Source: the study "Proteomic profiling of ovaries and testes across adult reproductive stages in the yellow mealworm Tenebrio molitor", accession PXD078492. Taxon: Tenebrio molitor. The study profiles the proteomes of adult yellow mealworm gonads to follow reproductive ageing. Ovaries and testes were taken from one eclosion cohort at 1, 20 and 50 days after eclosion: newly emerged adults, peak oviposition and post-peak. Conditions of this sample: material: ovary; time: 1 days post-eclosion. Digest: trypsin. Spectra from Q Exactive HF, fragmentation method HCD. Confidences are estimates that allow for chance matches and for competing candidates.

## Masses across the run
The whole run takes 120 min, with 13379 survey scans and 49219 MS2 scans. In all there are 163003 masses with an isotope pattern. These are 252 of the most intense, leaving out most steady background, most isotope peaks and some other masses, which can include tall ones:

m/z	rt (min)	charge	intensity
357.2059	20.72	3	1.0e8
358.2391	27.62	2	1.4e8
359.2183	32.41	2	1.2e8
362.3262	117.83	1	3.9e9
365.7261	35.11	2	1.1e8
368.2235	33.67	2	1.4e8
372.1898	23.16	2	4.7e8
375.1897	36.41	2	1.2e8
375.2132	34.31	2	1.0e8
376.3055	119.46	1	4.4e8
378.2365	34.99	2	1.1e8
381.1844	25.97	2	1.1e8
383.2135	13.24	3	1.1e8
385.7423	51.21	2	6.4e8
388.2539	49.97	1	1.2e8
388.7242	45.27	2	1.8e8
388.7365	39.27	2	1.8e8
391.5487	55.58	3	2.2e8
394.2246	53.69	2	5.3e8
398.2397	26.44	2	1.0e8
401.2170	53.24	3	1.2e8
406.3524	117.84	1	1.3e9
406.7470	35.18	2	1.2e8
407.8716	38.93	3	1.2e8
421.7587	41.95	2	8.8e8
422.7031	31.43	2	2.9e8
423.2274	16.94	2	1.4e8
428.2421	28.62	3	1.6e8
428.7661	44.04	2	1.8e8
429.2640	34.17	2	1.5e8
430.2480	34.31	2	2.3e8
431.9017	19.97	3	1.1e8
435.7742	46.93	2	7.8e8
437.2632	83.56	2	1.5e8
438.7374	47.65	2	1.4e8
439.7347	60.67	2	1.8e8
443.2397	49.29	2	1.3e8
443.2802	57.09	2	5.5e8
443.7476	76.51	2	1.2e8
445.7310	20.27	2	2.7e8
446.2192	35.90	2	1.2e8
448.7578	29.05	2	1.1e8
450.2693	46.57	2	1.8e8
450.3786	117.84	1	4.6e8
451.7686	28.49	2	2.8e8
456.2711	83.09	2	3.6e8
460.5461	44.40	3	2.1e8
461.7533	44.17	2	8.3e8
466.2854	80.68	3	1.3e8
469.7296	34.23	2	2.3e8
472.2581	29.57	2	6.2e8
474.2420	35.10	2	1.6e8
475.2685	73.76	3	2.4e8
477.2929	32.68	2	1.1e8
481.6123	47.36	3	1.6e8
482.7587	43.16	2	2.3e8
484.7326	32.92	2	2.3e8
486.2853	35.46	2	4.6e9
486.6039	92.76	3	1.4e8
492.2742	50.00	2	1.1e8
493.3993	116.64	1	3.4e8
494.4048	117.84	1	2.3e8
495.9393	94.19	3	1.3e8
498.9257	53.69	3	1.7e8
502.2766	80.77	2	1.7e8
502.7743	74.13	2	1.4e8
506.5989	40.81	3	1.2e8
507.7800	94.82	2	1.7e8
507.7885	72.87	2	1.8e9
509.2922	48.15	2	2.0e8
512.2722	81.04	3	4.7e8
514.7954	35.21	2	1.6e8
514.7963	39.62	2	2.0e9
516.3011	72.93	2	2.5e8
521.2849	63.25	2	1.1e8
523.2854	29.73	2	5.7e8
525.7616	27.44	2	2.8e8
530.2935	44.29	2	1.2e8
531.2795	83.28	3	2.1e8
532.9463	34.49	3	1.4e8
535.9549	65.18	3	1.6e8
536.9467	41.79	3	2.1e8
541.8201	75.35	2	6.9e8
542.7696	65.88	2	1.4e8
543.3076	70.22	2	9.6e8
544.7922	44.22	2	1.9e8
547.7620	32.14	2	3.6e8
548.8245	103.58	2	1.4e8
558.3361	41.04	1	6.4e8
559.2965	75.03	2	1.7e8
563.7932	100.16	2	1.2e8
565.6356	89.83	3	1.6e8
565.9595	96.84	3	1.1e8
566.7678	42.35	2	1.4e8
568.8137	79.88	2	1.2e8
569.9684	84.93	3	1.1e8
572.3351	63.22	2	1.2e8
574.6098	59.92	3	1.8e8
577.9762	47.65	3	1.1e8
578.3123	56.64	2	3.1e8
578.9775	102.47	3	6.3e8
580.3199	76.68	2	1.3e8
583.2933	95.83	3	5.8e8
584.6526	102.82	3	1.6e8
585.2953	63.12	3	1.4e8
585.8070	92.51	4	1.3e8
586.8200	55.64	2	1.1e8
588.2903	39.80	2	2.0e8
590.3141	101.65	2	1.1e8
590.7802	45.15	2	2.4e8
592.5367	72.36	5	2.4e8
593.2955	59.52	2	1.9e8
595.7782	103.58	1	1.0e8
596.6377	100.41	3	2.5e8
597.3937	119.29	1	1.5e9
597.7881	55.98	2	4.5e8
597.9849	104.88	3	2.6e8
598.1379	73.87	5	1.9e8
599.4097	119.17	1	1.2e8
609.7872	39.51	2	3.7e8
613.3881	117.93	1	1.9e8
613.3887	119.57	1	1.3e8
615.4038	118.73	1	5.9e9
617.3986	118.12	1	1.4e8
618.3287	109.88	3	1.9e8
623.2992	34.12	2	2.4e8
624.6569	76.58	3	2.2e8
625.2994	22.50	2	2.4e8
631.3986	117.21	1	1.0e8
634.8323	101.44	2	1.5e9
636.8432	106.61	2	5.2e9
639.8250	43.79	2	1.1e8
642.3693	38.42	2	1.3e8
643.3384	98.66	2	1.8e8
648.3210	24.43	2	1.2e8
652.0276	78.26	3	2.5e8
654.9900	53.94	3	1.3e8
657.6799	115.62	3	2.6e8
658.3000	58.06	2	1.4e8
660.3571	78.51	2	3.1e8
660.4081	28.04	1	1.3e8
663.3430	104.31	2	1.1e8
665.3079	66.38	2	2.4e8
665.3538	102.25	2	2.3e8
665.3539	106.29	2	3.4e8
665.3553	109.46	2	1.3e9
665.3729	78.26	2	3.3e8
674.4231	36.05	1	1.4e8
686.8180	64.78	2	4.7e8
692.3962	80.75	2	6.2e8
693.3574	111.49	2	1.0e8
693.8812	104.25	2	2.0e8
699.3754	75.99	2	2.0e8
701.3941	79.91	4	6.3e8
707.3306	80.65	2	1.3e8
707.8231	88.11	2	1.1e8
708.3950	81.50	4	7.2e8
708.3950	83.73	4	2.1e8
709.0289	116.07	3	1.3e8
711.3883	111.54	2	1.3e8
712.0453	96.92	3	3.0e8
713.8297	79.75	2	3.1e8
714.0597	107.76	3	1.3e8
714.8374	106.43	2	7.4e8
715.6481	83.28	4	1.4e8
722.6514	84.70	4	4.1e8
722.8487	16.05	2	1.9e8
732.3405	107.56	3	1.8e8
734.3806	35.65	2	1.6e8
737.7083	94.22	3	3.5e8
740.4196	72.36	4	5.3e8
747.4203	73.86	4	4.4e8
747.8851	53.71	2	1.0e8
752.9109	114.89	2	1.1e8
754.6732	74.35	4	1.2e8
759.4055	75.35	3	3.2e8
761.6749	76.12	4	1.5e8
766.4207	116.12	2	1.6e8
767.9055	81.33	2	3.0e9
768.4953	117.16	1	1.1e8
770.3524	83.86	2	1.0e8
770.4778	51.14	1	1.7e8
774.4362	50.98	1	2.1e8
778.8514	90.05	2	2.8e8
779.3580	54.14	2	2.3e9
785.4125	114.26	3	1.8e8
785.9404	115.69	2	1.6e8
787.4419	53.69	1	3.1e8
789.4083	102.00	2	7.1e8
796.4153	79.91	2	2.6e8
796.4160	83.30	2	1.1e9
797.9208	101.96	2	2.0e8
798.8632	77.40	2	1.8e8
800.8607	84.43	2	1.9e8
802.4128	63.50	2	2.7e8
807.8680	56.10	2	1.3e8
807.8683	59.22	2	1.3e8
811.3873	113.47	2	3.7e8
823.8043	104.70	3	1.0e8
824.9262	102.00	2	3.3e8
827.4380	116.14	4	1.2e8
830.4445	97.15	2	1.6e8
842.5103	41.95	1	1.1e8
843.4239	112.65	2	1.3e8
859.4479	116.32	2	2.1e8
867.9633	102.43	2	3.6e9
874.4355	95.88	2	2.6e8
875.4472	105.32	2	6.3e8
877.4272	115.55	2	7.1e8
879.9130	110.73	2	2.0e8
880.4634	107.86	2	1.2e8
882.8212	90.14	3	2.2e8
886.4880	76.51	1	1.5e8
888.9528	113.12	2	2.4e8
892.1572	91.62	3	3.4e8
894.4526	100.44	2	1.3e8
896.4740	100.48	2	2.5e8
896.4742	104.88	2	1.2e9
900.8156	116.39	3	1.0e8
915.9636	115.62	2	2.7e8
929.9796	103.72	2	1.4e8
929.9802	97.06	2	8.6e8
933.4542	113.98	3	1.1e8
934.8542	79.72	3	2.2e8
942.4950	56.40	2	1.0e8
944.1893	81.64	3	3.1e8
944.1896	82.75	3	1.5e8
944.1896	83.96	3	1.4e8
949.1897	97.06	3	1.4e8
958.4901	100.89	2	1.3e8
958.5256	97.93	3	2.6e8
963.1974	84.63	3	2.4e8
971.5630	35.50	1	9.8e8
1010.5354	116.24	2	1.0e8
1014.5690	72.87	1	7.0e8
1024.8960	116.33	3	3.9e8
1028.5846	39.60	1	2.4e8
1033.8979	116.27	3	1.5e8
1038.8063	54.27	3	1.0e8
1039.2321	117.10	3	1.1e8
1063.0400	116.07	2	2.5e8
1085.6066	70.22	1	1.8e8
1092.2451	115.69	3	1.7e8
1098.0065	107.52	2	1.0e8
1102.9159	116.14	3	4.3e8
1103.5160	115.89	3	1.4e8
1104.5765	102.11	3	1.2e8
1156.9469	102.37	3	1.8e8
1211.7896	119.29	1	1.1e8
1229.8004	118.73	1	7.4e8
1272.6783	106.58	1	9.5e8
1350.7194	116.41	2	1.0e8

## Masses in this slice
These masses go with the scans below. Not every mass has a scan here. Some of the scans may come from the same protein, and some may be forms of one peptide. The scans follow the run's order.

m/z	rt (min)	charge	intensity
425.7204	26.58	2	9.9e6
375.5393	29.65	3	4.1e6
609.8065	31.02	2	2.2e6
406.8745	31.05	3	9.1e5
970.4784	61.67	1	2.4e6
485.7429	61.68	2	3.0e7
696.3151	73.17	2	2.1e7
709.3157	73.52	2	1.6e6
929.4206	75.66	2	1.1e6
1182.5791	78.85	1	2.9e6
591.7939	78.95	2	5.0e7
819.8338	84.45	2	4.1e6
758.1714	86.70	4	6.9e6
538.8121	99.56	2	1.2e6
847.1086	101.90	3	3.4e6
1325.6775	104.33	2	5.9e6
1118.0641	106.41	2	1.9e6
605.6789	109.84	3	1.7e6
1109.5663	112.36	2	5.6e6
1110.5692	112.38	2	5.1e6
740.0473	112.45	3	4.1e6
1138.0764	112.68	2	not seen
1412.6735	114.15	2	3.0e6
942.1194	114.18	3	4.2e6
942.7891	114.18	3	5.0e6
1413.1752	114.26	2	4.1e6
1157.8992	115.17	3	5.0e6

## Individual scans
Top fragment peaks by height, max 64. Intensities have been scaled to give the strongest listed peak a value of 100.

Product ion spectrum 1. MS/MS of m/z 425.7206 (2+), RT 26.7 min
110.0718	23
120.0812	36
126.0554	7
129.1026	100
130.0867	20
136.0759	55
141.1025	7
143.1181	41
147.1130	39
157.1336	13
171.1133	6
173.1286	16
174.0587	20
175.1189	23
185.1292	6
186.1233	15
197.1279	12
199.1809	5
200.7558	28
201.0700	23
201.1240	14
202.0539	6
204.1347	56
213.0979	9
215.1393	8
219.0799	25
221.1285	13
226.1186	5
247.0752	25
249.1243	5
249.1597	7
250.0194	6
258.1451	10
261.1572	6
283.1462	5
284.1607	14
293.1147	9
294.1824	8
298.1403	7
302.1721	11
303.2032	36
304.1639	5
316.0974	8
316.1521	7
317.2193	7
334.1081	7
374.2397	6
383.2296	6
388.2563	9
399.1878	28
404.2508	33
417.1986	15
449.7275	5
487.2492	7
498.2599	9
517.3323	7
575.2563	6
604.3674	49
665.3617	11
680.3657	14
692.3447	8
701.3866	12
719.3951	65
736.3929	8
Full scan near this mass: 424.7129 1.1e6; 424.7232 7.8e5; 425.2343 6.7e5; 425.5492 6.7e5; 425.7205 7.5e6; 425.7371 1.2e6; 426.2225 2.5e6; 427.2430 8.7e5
Ions assigned:
147.1130	y1 +K
204.1347	y2 +G
303.2032	y3 +V
404.2508	y4 +T
517.3323	y5 +L
604.3674	y6 +S
719.3951	y7 +D
247.0752	b2 +MD
334.1081	b3 +S
129.1026	y1-H2O
130.0867	y1-NH3
186.1233	y2-H2O
701.3866	y7-H2O
316.0974	b3-H2O
219.0799	a2
258.1451	internal-TVG
284.1607	internal-SLT-H2O
298.1403	internal-DSL-H2O
302.1721	internal-SLT
316.1521	internal-DSL
417.1986	internal-DSLT
Possible sequences:
1. MDSLTVGK	99%

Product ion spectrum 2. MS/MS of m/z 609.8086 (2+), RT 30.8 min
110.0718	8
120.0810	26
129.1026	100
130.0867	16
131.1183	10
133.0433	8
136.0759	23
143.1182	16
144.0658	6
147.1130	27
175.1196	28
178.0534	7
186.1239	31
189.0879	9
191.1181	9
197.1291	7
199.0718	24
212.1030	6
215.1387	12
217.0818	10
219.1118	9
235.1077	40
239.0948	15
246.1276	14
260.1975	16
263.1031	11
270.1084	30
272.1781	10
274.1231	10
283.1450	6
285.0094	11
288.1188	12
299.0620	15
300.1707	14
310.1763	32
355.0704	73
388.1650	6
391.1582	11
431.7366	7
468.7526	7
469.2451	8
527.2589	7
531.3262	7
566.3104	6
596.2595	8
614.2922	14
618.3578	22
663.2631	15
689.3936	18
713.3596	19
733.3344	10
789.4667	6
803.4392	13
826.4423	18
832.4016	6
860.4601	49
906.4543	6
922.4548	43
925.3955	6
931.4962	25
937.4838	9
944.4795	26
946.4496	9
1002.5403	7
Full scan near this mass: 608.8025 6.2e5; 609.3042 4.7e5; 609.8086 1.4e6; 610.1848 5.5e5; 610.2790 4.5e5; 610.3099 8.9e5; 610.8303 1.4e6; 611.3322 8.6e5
Ions assigned:
175.1196	y1 +R
531.3262	y5
618.3578	y6 +S
689.3936	y7 +A
803.4392	y8 +N
860.4601	y9 +G
931.4962	y10 +A
1002.5403	y11 +A
217.0818	b2 +DT
288.1188	b3 +A
199.0718	b2-H2O
270.1084	b3-H2O
189.0879	a2
Possible sequences:
1. DTAAGNASSGLVR	99%

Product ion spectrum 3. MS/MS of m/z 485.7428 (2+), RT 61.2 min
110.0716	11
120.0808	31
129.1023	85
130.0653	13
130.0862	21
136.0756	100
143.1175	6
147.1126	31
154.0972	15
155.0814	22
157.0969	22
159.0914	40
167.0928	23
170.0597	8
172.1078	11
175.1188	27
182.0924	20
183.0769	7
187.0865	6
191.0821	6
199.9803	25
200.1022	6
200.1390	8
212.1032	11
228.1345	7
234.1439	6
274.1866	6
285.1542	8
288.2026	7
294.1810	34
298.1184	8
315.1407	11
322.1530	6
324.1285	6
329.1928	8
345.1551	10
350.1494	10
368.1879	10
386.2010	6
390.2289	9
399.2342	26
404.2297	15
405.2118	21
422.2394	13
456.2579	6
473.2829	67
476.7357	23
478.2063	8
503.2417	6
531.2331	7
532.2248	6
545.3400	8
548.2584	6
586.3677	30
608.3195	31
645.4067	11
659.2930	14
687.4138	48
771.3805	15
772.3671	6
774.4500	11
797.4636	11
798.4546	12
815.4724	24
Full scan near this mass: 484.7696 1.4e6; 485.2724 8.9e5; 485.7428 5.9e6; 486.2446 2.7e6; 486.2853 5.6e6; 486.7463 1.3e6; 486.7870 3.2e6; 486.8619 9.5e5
Ions assigned:
147.1126	y1 +K
294.1810	y2 +F
422.2394	y3 +Q
608.3195	y4 +W
771.3805	y5 +Y
200.1022	b2 +QA
129.1023	y1-H2O
130.0862	y1-NH3
404.2297	y3-H2O
405.2118	y3-NH3
182.0924	b2-H2O
183.0769	b2-NH3
345.1551	b3-H2O
531.2331	b4-H2O
532.2248	b4-NH3
659.2930	b5-H2O
172.1078	a2
476.7357	precursor-H2O++
478.2063	internal-YWQ
120.0808	imm. F
136.0756	imm. Y
159.0914	imm. W
Possible sequences:
1. QAYWQFK	99%
Likely co-fragmented peptide: GVQTIGQLR [z=2] - b2 157.0969, y1 175.1188, b3 285.1542, y2 288.2026, b4 386.2010, y4 473.2829, y5 586.3677, y6 687.4138, y7 815.4724

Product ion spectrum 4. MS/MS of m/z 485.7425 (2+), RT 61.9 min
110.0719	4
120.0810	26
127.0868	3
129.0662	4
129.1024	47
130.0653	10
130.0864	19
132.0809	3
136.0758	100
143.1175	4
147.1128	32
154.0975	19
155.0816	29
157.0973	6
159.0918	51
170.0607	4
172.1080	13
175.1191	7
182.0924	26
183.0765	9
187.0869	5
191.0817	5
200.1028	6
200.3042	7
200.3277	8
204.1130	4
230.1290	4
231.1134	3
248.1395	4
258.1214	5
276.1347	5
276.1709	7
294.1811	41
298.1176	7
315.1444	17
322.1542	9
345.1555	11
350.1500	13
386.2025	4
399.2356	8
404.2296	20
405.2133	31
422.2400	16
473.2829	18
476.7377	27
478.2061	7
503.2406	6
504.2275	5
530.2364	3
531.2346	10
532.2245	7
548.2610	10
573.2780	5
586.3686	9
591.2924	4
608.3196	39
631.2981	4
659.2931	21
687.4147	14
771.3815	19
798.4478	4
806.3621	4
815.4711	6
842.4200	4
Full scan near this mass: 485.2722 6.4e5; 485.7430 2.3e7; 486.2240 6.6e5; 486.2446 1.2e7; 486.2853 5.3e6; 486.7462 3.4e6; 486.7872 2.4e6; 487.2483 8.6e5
Same precursor as scan 3. Shared peaks include scan 3's b2, y1, y2, y3, y4 and y5.
Ions assigned:
147.1128	y1 +K
294.1811	y2 +F
422.2400	y3 +Q
608.3196	y4 +W
771.3815	y5 +Y
842.4200	y6 +A
200.1028	b2 +QA
129.1024	y1-H2O
130.0864	y1-NH3
276.1709	y2-H2O
404.2296	y3-H2O
405.2133	y3-NH3
591.2924	y4-NH3
182.0924	b2-H2O
183.0765	b2-NH3
345.1555	b3-H2O
531.2346	b4-H2O
532.2245	b4-NH3
659.2931	b5-H2O
806.3621	b6-H2O
172.1080	a2
476.7377	precursor-H2O++
248.1395	internal-QF-CO
276.1347	internal-QF
315.1444	internal-WQ
322.1542	internal-YW-CO
350.1500	internal-YW
478.2061	internal-YWQ
120.0810	imm. F
136.0758	imm. Y
159.0918	imm. W
Possible sequences:
1. QAYWQFK	99%
Likely co-fragmented peptide: GVQTIGQLR [z=2] - b2 157.0973, y1 175.1191, b4 386.2025, y4 473.2829, y5 586.3686, y6 687.4147, y7 815.4711

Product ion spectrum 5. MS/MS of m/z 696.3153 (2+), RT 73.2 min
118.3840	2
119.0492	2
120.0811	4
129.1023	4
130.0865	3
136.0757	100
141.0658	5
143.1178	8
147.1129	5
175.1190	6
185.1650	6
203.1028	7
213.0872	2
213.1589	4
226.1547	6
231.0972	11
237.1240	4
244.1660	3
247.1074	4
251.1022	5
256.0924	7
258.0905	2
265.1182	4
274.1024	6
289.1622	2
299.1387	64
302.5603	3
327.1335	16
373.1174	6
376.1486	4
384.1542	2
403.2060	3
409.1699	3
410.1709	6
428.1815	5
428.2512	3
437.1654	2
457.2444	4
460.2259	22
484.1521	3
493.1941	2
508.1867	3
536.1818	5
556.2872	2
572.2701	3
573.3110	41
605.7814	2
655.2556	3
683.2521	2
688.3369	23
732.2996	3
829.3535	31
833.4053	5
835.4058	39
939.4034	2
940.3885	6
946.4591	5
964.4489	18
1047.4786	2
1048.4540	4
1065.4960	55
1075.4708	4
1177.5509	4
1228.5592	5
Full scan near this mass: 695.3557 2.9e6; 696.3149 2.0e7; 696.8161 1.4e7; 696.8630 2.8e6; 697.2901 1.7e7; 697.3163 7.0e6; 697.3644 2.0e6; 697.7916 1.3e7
Ions assigned:
175.1190	y1 +R
289.1622	y2 +N
403.2060	y3 +N
460.2259	y4 +G
573.3110	y5 +L
688.3369	y6 +D
835.4058	y7 +F
964.4489	y8 +E
1065.4960	y9 +T
1228.5592	y10 +Y
327.1335	b2 +YY
428.1815	b3 +T
556.2872	y5-NH3
1047.4786	y9-H2O
605.7814	y10-H2O++
410.1709	b3-H2O
299.1387	a2
203.1028	internal-TE-CO
213.0872	internal-TE-H2O
231.0972	internal-TE
237.1240	internal-YT-CO
247.1074	internal-YT-H2O
265.1182	internal-YT
493.1941	internal-TEFD
120.0811	imm. F
136.0757	imm. Y
Possible sequences:
1. YYTEFDLGNNR	99%

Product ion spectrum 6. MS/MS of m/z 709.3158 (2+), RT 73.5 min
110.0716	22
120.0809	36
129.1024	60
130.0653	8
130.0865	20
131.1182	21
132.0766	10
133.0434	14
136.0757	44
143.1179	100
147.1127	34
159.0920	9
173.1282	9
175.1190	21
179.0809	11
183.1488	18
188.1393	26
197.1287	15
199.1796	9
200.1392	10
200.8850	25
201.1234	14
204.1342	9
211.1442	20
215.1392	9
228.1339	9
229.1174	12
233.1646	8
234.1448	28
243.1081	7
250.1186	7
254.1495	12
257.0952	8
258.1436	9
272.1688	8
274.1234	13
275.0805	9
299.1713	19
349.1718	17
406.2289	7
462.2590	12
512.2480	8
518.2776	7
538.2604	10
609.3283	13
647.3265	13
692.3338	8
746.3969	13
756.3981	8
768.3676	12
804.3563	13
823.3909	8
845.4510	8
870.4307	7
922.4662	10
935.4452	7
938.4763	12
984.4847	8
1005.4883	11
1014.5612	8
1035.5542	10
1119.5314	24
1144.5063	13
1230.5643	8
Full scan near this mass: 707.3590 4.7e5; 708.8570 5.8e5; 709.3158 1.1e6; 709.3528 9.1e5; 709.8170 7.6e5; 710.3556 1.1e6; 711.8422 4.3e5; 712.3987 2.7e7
Ions assigned:
147.1127	y1 +K
234.1448	y2 +S
349.1718	y3 +D
462.2590	y4 +I
609.3283	y5 +F
756.3981	y6 +F
870.4307	y7 +N
984.4847	y8 +N
1144.5063	y9 +C[Carbamidomethyl]
274.1234	b2 +IC[Carbamidomethyl]
129.1024	y1-H2O
130.0865	y1-NH3
120.0809	imm. F
133.0434	imm. C(cam)
Possible sequences:
1. IC[Carbamidomethyl]C[Carbamidomethyl]NNFFIDSK	99%

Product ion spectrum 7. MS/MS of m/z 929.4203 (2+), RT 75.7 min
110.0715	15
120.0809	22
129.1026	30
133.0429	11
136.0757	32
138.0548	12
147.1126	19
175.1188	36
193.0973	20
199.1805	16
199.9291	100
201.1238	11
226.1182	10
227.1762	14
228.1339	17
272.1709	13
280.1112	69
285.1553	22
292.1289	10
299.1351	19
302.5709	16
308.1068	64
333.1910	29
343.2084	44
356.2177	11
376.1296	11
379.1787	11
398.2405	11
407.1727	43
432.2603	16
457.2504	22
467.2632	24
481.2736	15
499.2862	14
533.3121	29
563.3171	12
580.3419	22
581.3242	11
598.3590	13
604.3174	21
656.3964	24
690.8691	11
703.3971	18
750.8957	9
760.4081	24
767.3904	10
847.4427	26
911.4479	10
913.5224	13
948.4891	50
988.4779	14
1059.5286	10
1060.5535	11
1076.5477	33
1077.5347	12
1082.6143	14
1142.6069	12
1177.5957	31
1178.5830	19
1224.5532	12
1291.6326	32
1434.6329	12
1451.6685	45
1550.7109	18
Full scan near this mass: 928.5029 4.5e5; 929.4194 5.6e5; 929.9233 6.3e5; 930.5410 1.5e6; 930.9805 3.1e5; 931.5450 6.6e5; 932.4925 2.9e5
Ions assigned:
175.1188	y1 +R
343.2084	y3 +PA
457.2504	y4 +N
604.3174	y5 +F
760.4081	y7 +GV
847.4427	y8 +S
948.4891	y9 +T
1076.5477	y10 +Q
1177.5957	y11 +T
1291.6326	y12 +N
1451.6685	y13 +C[Carbamidomethyl]
308.1068	b2 +C[Carbamidomethyl]F
407.1727	b3 +V
1059.5286	y10-NH3
1434.6329	y13-NH3
133.0429	a1
280.1112	a2
379.1787	a3
376.1296	internal-C[Carbamidomethyl]NT
120.0809	imm. F
Possible sequences:
1. C[Carbamidomethyl]FVC[Carbamidomethyl]NTQTSGVFNPAR	99%

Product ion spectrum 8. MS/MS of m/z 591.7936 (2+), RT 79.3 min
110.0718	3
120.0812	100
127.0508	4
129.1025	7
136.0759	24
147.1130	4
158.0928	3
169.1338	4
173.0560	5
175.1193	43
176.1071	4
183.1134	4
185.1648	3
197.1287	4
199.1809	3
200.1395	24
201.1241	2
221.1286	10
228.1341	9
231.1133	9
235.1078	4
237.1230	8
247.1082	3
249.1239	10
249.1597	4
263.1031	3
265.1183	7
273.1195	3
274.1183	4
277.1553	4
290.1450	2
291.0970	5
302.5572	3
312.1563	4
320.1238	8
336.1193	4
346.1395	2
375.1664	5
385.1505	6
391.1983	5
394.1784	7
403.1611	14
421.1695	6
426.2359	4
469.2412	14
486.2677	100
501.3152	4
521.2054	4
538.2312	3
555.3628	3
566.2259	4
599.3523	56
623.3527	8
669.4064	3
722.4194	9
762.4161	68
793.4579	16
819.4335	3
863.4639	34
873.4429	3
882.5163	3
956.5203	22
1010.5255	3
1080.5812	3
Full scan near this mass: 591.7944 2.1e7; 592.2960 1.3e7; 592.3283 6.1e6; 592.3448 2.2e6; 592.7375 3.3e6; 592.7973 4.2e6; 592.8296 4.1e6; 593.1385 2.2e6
Ions assigned:
175.1193	y1 +R
290.1450	y2 +D
486.2677	y4 +PV
599.3523	y5 +L
762.4161	y6 +Y
863.4639	y7 +T
1010.5255	y8 +F
173.0560	b2 +GD
320.1238	b3 +F
421.1695	b4 +T
158.0928	y1-NH3
273.1195	y2-NH3
469.2412	y4-NH3
403.1611	b4-H2O
566.2259	b5-H2O
169.1338	internal-PV-CO
197.1287	internal-PV
221.1286	internal-FT-CO
231.1133	internal-FT-H2O
235.1078	internal-DF-CO
237.1230	internal-TY-CO
247.1082	internal-TY-H2O
249.1239	internal-FT
249.1597	internal-YL-CO
263.1031	internal-DF
265.1183	internal-TY
277.1553	internal-YL
312.1563	internal-PVD
120.0812	imm. F
136.0759	imm. Y
Possible sequences:
1. GDFTYLPVDR	99%
Likely co-fragmented peptide: NLYAVSYVVR [z=2] - b2 228.1341, b3 391.1983, y5 623.3527, y6 722.4194, y7 793.4579, y8 956.5203

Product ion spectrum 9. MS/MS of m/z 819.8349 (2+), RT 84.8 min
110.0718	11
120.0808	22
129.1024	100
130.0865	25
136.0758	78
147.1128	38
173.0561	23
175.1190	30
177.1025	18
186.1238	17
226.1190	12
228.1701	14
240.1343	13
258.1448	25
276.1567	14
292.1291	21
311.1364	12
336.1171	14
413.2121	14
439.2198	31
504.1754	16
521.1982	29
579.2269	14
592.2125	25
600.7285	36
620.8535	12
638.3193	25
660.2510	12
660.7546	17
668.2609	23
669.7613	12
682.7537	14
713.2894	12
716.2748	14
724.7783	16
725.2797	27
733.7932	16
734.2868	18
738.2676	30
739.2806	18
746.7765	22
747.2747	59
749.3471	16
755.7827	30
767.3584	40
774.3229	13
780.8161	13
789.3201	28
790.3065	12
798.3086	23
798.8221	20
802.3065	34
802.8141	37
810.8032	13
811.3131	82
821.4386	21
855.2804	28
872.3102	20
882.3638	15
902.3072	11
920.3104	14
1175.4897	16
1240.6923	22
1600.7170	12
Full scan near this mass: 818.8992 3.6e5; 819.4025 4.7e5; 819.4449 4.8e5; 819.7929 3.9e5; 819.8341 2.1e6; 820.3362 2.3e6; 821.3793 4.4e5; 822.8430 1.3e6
Ions assigned: nothing assigned
Possible sequences: no reliable match

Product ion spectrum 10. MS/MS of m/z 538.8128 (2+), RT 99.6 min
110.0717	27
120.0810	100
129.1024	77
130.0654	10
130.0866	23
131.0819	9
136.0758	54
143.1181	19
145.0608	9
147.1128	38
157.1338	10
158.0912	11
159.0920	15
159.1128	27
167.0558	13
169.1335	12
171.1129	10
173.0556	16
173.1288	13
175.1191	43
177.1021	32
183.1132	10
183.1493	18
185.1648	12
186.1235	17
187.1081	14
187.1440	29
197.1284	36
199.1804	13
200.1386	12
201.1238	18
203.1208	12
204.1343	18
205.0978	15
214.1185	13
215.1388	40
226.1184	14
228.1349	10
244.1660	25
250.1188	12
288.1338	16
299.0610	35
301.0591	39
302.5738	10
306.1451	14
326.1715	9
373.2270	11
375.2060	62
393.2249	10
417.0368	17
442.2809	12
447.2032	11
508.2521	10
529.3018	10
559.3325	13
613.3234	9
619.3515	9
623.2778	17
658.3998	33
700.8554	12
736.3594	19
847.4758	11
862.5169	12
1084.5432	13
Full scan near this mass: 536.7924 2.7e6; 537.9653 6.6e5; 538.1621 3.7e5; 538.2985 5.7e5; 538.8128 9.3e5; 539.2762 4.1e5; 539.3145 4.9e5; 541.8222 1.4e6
Ions assigned:
147.1128	y1 +K
375.2060	y3 +PM
559.3325	y5 +AL
658.3998	y6 +V
205.0978	b2 +GF
306.1451	b3 +T
129.1024	y1-H2O
130.0866	y1-NH3
288.1338	b3-H2O
177.1021	a2
120.0810	imm. F
Possible sequences:
1. GFTIVALPMK	99%

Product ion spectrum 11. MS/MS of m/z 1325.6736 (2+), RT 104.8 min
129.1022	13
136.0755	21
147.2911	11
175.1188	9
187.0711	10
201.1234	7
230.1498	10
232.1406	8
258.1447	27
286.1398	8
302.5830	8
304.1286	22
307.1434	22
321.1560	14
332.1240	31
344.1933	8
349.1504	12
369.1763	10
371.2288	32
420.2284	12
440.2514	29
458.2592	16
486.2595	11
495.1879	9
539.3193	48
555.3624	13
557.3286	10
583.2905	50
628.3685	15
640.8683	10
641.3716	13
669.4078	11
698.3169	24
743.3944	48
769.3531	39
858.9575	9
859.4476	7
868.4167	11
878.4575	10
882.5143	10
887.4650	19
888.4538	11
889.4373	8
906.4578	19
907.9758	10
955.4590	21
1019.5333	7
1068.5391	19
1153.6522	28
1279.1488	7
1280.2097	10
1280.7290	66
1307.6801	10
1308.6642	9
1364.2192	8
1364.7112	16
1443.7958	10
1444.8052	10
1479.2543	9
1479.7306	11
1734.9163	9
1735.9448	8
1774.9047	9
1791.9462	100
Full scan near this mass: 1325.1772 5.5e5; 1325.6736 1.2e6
Ions assigned: nothing assigned
Possible sequences: unknown

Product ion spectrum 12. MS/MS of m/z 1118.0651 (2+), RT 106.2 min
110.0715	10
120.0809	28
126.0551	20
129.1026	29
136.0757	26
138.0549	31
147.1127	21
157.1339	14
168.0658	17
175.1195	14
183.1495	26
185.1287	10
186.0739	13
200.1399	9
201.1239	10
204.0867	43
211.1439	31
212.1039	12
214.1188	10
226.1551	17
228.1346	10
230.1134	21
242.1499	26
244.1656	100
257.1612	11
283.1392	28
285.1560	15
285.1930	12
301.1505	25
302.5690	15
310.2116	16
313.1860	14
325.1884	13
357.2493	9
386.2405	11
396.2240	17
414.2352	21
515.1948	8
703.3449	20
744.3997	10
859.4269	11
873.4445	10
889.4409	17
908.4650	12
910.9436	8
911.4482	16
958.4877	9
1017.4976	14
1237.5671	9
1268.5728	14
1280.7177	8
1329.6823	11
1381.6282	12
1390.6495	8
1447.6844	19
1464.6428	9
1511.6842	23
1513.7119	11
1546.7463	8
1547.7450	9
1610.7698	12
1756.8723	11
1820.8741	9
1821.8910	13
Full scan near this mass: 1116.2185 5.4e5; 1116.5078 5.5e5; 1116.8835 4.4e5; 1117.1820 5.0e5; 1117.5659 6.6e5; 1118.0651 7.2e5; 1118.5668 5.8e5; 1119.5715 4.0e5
Ions assigned:
147.1127	y1 +K
244.1656	y2 +P
357.2493	y3 +I
744.3997	y6 +C[Carbamidomethyl]NL
859.4269	y7 +D
958.4877	y8 +V
1511.6842	y13
1610.7698	y14 +V
1820.8741	y16 +PI
910.9436	y16++
185.1287	b2 +AI
242.1499	b3 +G
313.1860	b4 +A
414.2352	b5 +T
129.1026	y1-H2O
226.1551	y2-H2O
1447.6844	y13-CH4SO
1546.7463	y14-CH4SO
396.2240	b5-H2O
157.1339	a2
285.1930	a4
386.2405	a5
212.1039	internal-GAT-H2O
214.1188	internal-VGG
230.1134	internal-GAT
310.2116	internal-PIV
136.0757	imm. Y
911.4482	y16++ isotope
1547.7450	y14-CH4SO isotope
1821.8910	y16 isotope
Possible sequences:
1. AIGATPIVGGEYM[Oxidation]VDC[Carbamidomethyl]NLIPK via the M+1 peak	99%

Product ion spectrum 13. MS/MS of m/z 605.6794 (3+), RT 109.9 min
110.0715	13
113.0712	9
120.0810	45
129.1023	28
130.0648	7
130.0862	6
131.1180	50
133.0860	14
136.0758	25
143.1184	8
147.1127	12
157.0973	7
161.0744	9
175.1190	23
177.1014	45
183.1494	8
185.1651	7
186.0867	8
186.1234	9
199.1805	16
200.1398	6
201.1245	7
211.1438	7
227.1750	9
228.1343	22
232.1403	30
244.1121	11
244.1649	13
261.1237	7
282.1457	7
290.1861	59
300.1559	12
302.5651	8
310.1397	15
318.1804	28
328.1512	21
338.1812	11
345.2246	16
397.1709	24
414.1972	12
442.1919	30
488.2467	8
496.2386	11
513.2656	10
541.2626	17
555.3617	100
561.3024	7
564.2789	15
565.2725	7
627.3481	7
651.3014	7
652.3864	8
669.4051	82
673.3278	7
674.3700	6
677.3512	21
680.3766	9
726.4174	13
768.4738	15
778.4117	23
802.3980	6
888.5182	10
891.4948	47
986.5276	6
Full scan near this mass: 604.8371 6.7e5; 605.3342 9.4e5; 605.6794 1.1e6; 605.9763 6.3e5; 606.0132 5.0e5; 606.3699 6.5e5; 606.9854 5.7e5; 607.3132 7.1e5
Ions assigned: nothing assigned
Possible sequences: not identified

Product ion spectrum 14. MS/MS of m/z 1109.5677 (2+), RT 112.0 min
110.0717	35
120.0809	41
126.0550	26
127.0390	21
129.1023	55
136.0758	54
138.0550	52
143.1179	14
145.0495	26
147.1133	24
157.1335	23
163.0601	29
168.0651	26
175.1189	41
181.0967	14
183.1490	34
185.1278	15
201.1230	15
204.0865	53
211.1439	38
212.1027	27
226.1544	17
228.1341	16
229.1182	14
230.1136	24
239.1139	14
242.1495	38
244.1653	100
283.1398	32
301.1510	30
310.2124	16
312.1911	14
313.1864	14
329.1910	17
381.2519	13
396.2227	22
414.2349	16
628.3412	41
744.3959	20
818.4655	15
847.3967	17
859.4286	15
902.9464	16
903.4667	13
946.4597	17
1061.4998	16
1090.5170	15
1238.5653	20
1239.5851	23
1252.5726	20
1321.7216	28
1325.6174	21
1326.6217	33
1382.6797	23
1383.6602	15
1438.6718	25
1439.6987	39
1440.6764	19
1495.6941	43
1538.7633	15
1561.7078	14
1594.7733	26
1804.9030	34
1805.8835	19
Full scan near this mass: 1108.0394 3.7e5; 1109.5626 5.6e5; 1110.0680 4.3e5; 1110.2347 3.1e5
Ions assigned:
147.1133	y1 +K
244.1653	y2 +P
744.3959	y6
859.4286	y7 +D
1438.6718	y12
1495.6941	y13 +G
1594.7733	y14 +V
1804.9030	y16 +PI
902.9464	y16++
185.1278	b2 +AI
242.1495	b3 +G
313.1864	b4 +A
414.2349	b5 +T
129.1023	y1-H2O
226.1544	y2-H2O
396.2227	b5-H2O
157.1335	a2
212.1027	internal-GAT-H2O
230.1136	internal-GAT
310.2124	internal-PIV
312.1911	internal-TPI
136.0758	imm. Y
Possible sequences:
1. AIGATPIVGGEYMVDC[Carbamidomethyl]NLIPK	99%

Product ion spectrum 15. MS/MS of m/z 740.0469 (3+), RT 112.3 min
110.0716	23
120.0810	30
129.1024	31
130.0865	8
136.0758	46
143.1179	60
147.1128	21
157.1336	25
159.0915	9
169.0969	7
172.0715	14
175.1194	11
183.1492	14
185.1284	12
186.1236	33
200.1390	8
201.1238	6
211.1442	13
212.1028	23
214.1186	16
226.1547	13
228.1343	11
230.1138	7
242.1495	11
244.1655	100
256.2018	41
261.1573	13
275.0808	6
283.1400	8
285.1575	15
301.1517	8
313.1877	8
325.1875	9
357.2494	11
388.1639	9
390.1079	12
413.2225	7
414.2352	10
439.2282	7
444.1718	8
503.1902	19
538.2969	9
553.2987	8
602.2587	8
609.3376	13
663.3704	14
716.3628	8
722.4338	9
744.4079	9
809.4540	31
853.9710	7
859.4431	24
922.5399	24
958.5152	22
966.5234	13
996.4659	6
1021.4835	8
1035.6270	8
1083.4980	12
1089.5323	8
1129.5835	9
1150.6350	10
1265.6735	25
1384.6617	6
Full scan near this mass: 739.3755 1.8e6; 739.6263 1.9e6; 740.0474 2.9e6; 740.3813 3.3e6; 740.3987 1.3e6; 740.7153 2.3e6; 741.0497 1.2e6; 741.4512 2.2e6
Same neutral mass as scan 14, in a different charge state and at about the same time. The peaks in common include scan 14's b2, b3, b4, b5, y1, y2, y6 and y7.
Ions assigned:
147.1128	y1 +K
244.1655	y2 +P
357.2494	y3 +I
744.4079	y6 +C[Carbamidomethyl]NL
859.4431	y7 +D
1089.5323	y9 +MV
716.3628	y20+++
185.1284	b2 +AI
242.1495	b3 +G
313.1877	b4 +A
414.2352	b5 +T
966.5234	b11
1129.5835	b12 +Y
129.1024	y1-H2O
130.0865	y1-NH3
226.1547	y2-H2O
157.1336	a2
212.1028	internal-GAT-H2O
214.1186	internal-VGG
230.1138	internal-GAT
388.1639	internal-C[Carbamidomethyl]NL
390.1079	internal-DC[Carbamidomethyl]N
503.1902	internal-DC[Carbamidomethyl]NL
553.2987	internal-PIVGGE
136.0758	imm. Y
Possible sequences:
1. AIGATPIVGGEYMVDC[Carbamidomethyl]NLIPK	99%

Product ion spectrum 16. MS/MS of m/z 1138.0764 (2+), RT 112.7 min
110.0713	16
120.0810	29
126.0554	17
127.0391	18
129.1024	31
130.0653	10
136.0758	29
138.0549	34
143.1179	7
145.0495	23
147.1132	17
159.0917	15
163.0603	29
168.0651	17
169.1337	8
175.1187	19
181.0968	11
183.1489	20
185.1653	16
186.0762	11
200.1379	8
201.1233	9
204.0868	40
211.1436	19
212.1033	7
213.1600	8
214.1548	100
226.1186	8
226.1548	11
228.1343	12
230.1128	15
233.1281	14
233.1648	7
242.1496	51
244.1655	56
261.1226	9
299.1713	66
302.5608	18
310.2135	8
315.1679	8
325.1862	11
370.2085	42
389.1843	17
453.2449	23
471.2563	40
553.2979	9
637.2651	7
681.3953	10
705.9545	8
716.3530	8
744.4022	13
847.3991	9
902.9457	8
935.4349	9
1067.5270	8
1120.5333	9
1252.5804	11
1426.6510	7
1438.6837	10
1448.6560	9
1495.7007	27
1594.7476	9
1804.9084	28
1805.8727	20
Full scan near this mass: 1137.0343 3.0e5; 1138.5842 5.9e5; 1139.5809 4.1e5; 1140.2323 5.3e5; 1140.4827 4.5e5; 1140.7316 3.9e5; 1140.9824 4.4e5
Compared with scan 14, the neutral mass is about 57.02 Da heavier. The peaks in common include that scan's y1, y2, y6, y12, y13, y14, y16 and y16++. Shifted by that mass: that scan's b2 to 242.1496, b3 to 299.1713, b4 to 370.2085, b5 to 471.2563.
Ions assigned:
147.1132	y1 +K
244.1655	y2 +P
744.4022	y6
1438.6837	y12
1495.7007	y13 +G
1594.7476	y14 +V
1804.9084	y16 +PI
902.9457	y16++
242.1496	b2 +[Carbamidomethyl]-AI
299.1713	b3 +G
370.2085	b4 +A
471.2563	b5 +T
681.3953	b7 +PI
129.1024	y1-H2O
226.1548	y2-H2O
453.2449	b5-H2O
214.1548	a2
183.1489	internal-PI-CO
185.1653	internal-IV-CO
200.1379	internal-NL-CO
211.1436	internal-PI
212.1033	internal-GAT-H2O
213.1600	internal-IV
228.1343	internal-NL
230.1128	internal-GAT
310.2135	internal-PIV
553.2979	internal-PIVGGE
136.0758	imm. Y
Possible sequences:
1. [Carbamidomethyl]-AIGATPIVGGEYMVDC[Carbamidomethyl]NLIPK	75%

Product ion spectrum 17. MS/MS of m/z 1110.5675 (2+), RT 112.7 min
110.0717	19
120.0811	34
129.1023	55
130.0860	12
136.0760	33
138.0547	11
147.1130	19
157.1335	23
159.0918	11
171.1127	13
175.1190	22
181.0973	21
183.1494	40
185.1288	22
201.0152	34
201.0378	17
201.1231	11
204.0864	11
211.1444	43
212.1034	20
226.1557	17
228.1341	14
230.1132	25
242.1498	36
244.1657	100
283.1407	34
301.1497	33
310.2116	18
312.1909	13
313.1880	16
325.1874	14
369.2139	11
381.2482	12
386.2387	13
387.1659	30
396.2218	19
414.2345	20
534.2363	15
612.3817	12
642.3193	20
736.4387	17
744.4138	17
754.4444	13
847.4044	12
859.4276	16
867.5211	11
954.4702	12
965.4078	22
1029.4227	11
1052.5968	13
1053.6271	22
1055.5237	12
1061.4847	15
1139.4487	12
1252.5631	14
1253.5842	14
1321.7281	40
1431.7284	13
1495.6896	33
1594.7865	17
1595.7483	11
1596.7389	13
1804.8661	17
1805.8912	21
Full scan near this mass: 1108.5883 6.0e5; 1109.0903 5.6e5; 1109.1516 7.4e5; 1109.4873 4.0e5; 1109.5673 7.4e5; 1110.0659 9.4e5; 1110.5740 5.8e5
Ions assigned:
147.1130	y1 +K
244.1657	y2 +P
744.4138	y6
859.4276	y7 +D
1495.6896	y13
185.1288	b2 +AI
242.1498	b3 +G
313.1880	b4 +A
414.2345	b5 +T
129.1023	y1-H2O
130.0860	y1-NH3
226.1557	y2-H2O
396.2218	b5-H2O
157.1335	a2
386.2387	a5
212.1034	internal-GAT-H2O
230.1132	internal-GAT
310.2116	internal-PIV
312.1909	internal-TPI
136.0760	imm. Y
Possible sequences:
1. AIGATPIVGGEYMVDC[Carbamidomethyl]NLIPK via the M+2 peak	99%

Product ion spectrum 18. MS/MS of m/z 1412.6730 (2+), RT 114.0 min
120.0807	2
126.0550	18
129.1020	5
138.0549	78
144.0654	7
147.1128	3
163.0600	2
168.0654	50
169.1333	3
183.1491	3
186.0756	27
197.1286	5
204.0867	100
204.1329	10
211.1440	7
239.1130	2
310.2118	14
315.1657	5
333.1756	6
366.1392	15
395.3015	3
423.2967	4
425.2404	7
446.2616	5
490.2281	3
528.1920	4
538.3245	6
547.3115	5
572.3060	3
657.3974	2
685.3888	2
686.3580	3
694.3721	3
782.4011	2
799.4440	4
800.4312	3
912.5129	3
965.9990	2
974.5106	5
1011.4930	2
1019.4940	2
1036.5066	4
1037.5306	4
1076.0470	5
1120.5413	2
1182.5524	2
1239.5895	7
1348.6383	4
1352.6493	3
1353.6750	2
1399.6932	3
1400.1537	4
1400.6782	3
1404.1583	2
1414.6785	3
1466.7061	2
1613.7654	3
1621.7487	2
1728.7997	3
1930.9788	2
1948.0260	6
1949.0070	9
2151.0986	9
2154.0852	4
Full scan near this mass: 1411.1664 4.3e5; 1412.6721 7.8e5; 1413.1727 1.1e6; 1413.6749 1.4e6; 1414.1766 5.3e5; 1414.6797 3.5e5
Ions assigned:
147.1128	y1 +K
204.1329	y2 +G
333.1756	y3 +E
446.2616	y4 +L
547.3115	y5 +T
694.3721	y6 +F
1036.5066	y10
211.1440	b2 +LP
310.2118	b3 +V
423.2967	b4 +I
538.3245	b5 +D
685.3888	b6 +F
799.4440	b7 +N
912.5129	b8 +L
129.1020	y1-H2O
315.1657	y3-H2O
1019.4940	y10-NH3
782.4011	b7-NH3
183.1491	a2
395.3015	a4
657.3974	a6
138.0549	HexNAc fragment oxonium
144.0654	HexNAc fragment oxonium
168.0654	HexNAc-2H2O oxonium
186.0756	HexNAc-H2O oxonium
204.0867	HexNAc oxonium
366.1392	HexHexNAc oxonium
528.1920	Hex2HexNAc oxonium
974.5106	Y0++
1076.0470	Y1++
1948.0260	Y0
2151.0986	Y1
169.1333	internal-PV-CO
197.1286	internal-PV
425.2404	internal-PVID
490.2281	internal-IDFN
572.3060	internal-PVIDF
120.0807	imm. F
Possible sequences:
1. LPVIDFNLGGNNFTLEGK carrying about 876 Da of N-glycan of unsettled composition	90%

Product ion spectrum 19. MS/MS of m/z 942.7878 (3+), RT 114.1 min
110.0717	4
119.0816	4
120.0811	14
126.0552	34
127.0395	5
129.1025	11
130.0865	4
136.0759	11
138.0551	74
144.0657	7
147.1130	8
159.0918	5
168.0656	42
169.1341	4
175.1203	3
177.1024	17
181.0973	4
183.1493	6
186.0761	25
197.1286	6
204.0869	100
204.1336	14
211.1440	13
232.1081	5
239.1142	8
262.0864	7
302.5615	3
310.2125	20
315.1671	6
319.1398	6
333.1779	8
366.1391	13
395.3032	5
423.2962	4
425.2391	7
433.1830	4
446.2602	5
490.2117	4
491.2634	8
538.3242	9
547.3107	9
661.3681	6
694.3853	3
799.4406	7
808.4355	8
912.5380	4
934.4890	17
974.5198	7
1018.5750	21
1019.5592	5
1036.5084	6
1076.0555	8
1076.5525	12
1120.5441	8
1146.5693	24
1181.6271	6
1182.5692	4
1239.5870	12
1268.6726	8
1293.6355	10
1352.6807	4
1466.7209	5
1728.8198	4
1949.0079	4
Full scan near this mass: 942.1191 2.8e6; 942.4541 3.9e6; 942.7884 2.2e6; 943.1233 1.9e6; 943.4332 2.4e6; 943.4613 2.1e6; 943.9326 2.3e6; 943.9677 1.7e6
Ions assigned:
147.1130	y1 +K
204.1336	y2 +G
333.1779	y3 +E
446.2602	y4 +L
547.3107	y5 +T
694.3853	y6 +F
1036.5084	y10
211.1440	b2 +LP
310.2125	b3 +V
423.2962	b4 +I
538.3242	b5 +D
799.4406	b7 +FN
129.1025	y1-H2O
130.0865	y1-NH3
315.1671	y3-H2O
183.1493	a2
395.3032	a4
138.0551	HexNAc fragment oxonium
144.0657	HexNAc fragment oxonium
168.0656	HexNAc-2H2O oxonium
186.0761	HexNAc-H2O oxonium
204.0869	HexNAc oxonium
366.1391	HexHexNAc oxonium
974.5198	Y0++
1076.0555	Y1++
169.1341	internal-PV-CO
197.1286	internal-PV
425.2391	internal-PVID
433.1830	internal-GNNF
120.0811	imm. F
1076.5525	Y1++ isotope
Possible sequences:
1. LPVIDFNLGGNNFTLEGK carrying about 876 Da of N-glycan of unsettled composition, taking the precursor as the M+2 isotope peak	90%

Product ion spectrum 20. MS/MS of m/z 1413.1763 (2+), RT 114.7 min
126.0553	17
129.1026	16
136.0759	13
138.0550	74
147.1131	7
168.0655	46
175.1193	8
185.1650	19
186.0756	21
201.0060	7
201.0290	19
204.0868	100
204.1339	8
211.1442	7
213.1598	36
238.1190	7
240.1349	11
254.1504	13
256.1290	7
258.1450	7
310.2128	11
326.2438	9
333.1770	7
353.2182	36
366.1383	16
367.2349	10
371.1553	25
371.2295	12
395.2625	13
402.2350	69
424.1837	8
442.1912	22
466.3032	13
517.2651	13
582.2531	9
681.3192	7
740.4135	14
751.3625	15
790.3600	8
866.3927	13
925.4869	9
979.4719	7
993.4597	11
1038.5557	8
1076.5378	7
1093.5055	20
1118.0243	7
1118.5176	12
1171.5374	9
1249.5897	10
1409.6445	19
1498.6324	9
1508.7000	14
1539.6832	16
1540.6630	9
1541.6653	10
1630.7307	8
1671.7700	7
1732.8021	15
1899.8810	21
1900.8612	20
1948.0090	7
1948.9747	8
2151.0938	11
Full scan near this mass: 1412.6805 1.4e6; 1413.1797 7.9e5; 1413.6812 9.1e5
Ions assigned:
147.1131	y1 +K
204.1339	y2 +G
333.1770	y3 +E
211.1442	b2 +LP
310.2128	b3 +V
129.1026	y1-H2O
1508.7000	y14-NH3
138.0550	HexNAc fragment oxonium
168.0655	HexNAc-2H2O oxonium
186.0756	HexNAc-H2O oxonium
204.0868	HexNAc oxonium
366.1383	HexHexNAc oxonium
1948.0090	Y0
2151.0938	Y1
Possible sequences:
1. LPVIDFNLGGNNFTLEGK with an N-glycan of about 876 Da, composition not settled, taking the precursor as the M+1 isotope peak	90%

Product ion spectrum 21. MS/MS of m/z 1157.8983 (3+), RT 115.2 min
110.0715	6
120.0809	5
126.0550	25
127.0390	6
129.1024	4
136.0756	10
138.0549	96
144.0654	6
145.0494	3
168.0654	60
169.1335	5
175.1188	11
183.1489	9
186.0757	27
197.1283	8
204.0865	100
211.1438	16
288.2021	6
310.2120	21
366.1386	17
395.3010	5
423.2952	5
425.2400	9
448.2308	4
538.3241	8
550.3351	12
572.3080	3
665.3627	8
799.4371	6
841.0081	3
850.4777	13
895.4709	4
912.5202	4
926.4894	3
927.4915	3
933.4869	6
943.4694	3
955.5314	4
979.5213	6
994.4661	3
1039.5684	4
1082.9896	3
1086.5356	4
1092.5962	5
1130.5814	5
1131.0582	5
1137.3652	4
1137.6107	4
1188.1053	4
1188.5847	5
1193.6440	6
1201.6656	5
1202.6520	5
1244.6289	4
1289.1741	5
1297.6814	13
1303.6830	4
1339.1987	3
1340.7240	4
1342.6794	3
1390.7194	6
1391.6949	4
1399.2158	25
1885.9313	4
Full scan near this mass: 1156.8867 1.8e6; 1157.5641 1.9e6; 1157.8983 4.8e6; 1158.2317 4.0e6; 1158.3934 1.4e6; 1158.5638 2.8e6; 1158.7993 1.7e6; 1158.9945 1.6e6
Ions assigned:
175.1188	y1 +R
288.2021	y2 +L
550.3351	y4 +YV
665.3627	y5 +D
850.4777	y7 +GK
979.5213	y8 +E
1092.5962	y9 +L
1193.6440	y10 +T
1340.7240	y11 +F
1086.5356	y19++
211.1438	b2 +LP
310.2120	b3 +V
423.2952	b4 +I
538.3241	b5 +D
799.4371	b7 +FN
912.5202	b8 +L
183.1489	a2
395.3010	a4
138.0549	HexNAc fragment oxonium
144.0654	HexNAc fragment oxonium
168.0654	HexNAc-2H2O oxonium
186.0757	HexNAc-H2O oxonium
204.0865	HexNAc oxonium
366.1386	HexHexNAc oxonium
1297.6814	Y0++
1399.2158	Y1++
169.1335	internal-PV-CO
197.1283	internal-PV
425.2400	internal-PVID
572.3080	internal-PVIDF
120.0809	imm. F
136.0756	imm. Y
Possible sequences:
1. LPVIDFNLGGNNFTLEGKDYVLR carrying about 876 Da of N-glycan of unsettled composition, taking the precursor as the M+1 isotope peak	90%

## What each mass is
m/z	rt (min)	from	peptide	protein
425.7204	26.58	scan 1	MDSLTVGK	Peptidase A1 domain-containing protein (A0A8J6HC79)
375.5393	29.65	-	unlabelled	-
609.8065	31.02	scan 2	DTAAGNASSGLVR	protein-tyrosine-phosphatase (A0A8J6HGR6)
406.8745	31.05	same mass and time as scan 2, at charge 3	DTAAGNASSGLVR	protein-tyrosine-phosphatase (A0A8J6HGR6)
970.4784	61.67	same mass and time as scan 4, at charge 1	QAYWQFK	Peptidase A1 domain-containing protein (A0A8J6HC79)
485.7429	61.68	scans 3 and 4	QAYWQFK	Peptidase A1 domain-containing protein (A0A8J6HC79)
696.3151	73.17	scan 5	YYTEFDLGNNR	Peptidase A1 domain-containing protein (A0A8J6HC79)
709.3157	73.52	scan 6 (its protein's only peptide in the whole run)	IC[Carbamidomethyl]C[Carbamidomethyl]NNFFIDSK	Ku domain-containing protein (A0A8J6HAX5) (rests on one peptide)
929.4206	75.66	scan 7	C[Carbamidomethyl]FVC[Carbamidomethyl]NTQTSGVFNPAR	protein-tyrosine-phosphatase (A0A8J6HGR6)
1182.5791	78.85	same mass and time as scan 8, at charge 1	GDFTYLPVDR	Peptidase A1 domain-containing protein (A0A8J6HC79)
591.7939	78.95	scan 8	GDFTYLPVDR	Peptidase A1 domain-containing protein (A0A8J6HC79)
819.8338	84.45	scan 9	unlabelled	-
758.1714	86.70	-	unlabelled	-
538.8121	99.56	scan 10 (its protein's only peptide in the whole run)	GFTIVALPMK	Glutaminyl-peptide cyclotransferase (A0A8J6H837) (rests on one peptide)
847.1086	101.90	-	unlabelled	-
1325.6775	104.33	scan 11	unlabelled	-
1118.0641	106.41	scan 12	AIGATPIVGGEYM[Oxidation]VDC[Carbamidomethyl]NLIPK via the M+1 peak	Peptidase A1 domain-containing protein (A0A8J6HC79)
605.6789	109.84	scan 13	unlabelled	-
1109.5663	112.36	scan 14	AIGATPIVGGEYMVDC[Carbamidomethyl]NLIPK	Peptidase A1 domain-containing protein (A0A8J6HC79)
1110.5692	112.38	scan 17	AIGATPIVGGEYMVDC[Carbamidomethyl]NLIPK via the M+2 peak	Peptidase A1 domain-containing protein (A0A8J6HC79)
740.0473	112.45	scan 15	AIGATPIVGGEYMVDC[Carbamidomethyl]NLIPK	Peptidase A1 domain-containing protein (A0A8J6HC79)
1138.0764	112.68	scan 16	[Carbamidomethyl]-AIGATPIVGGEYMVDC[Carbamidomethyl]NLIPK (uncertain)	Peptidase A1 domain-containing protein (A0A8J6HC79), if the peptide is right
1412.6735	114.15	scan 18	LPVIDFNLGGNNFTLEGK plus an N-glycan near 876 Da; its composition is open	Peptidase A1 domain-containing protein (A0A8J6HC79)
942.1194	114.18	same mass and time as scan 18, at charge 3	LPVIDFNLGGNNFTLEGK carrying about 876 Da of N-glycan of unsettled composition	Peptidase A1 domain-containing protein (A0A8J6HC79)
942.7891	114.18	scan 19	LPVIDFNLGGNNFTLEGK, glycosylated (about 876 Da of glycan, composition uncertain), taking the precursor as the M+2 isotope peak	Peptidase A1 domain-containing protein (A0A8J6HC79)
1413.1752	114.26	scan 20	LPVIDFNLGGNNFTLEGK carrying about 876 Da of N-glycan of unsettled composition, taking the precursor as the M+1 isotope peak	Peptidase A1 domain-containing protein (A0A8J6HC79)
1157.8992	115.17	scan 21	LPVIDFNLGGNNFTLEGKDYVLR, glycosylated (about 876 Da of glycan, composition uncertain), taking the precursor as the M+1 isotope peak	Peptidase A1 domain-containing protein (A0A8J6HC79)

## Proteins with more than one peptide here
- Scans 1, 3, 4, 5, 8, 12, 14, 15, 17, 18, 19, 20 and 21: 7 peptides of Peptidase A1 domain-containing protein (GEV33_011095, A0A8J6HC79). These scans cover residues 385-409, 441-484 and 520-530 of its 537 residues. Scan 16 may belong here too.
- Scans 2 and 7: 2 peptides of protein-tyrosine-phosphatase (GEV33_008376, A0A8J6HGR6). These scans cover residues 1231-1243 and 1362-1377 of its 2101 residues.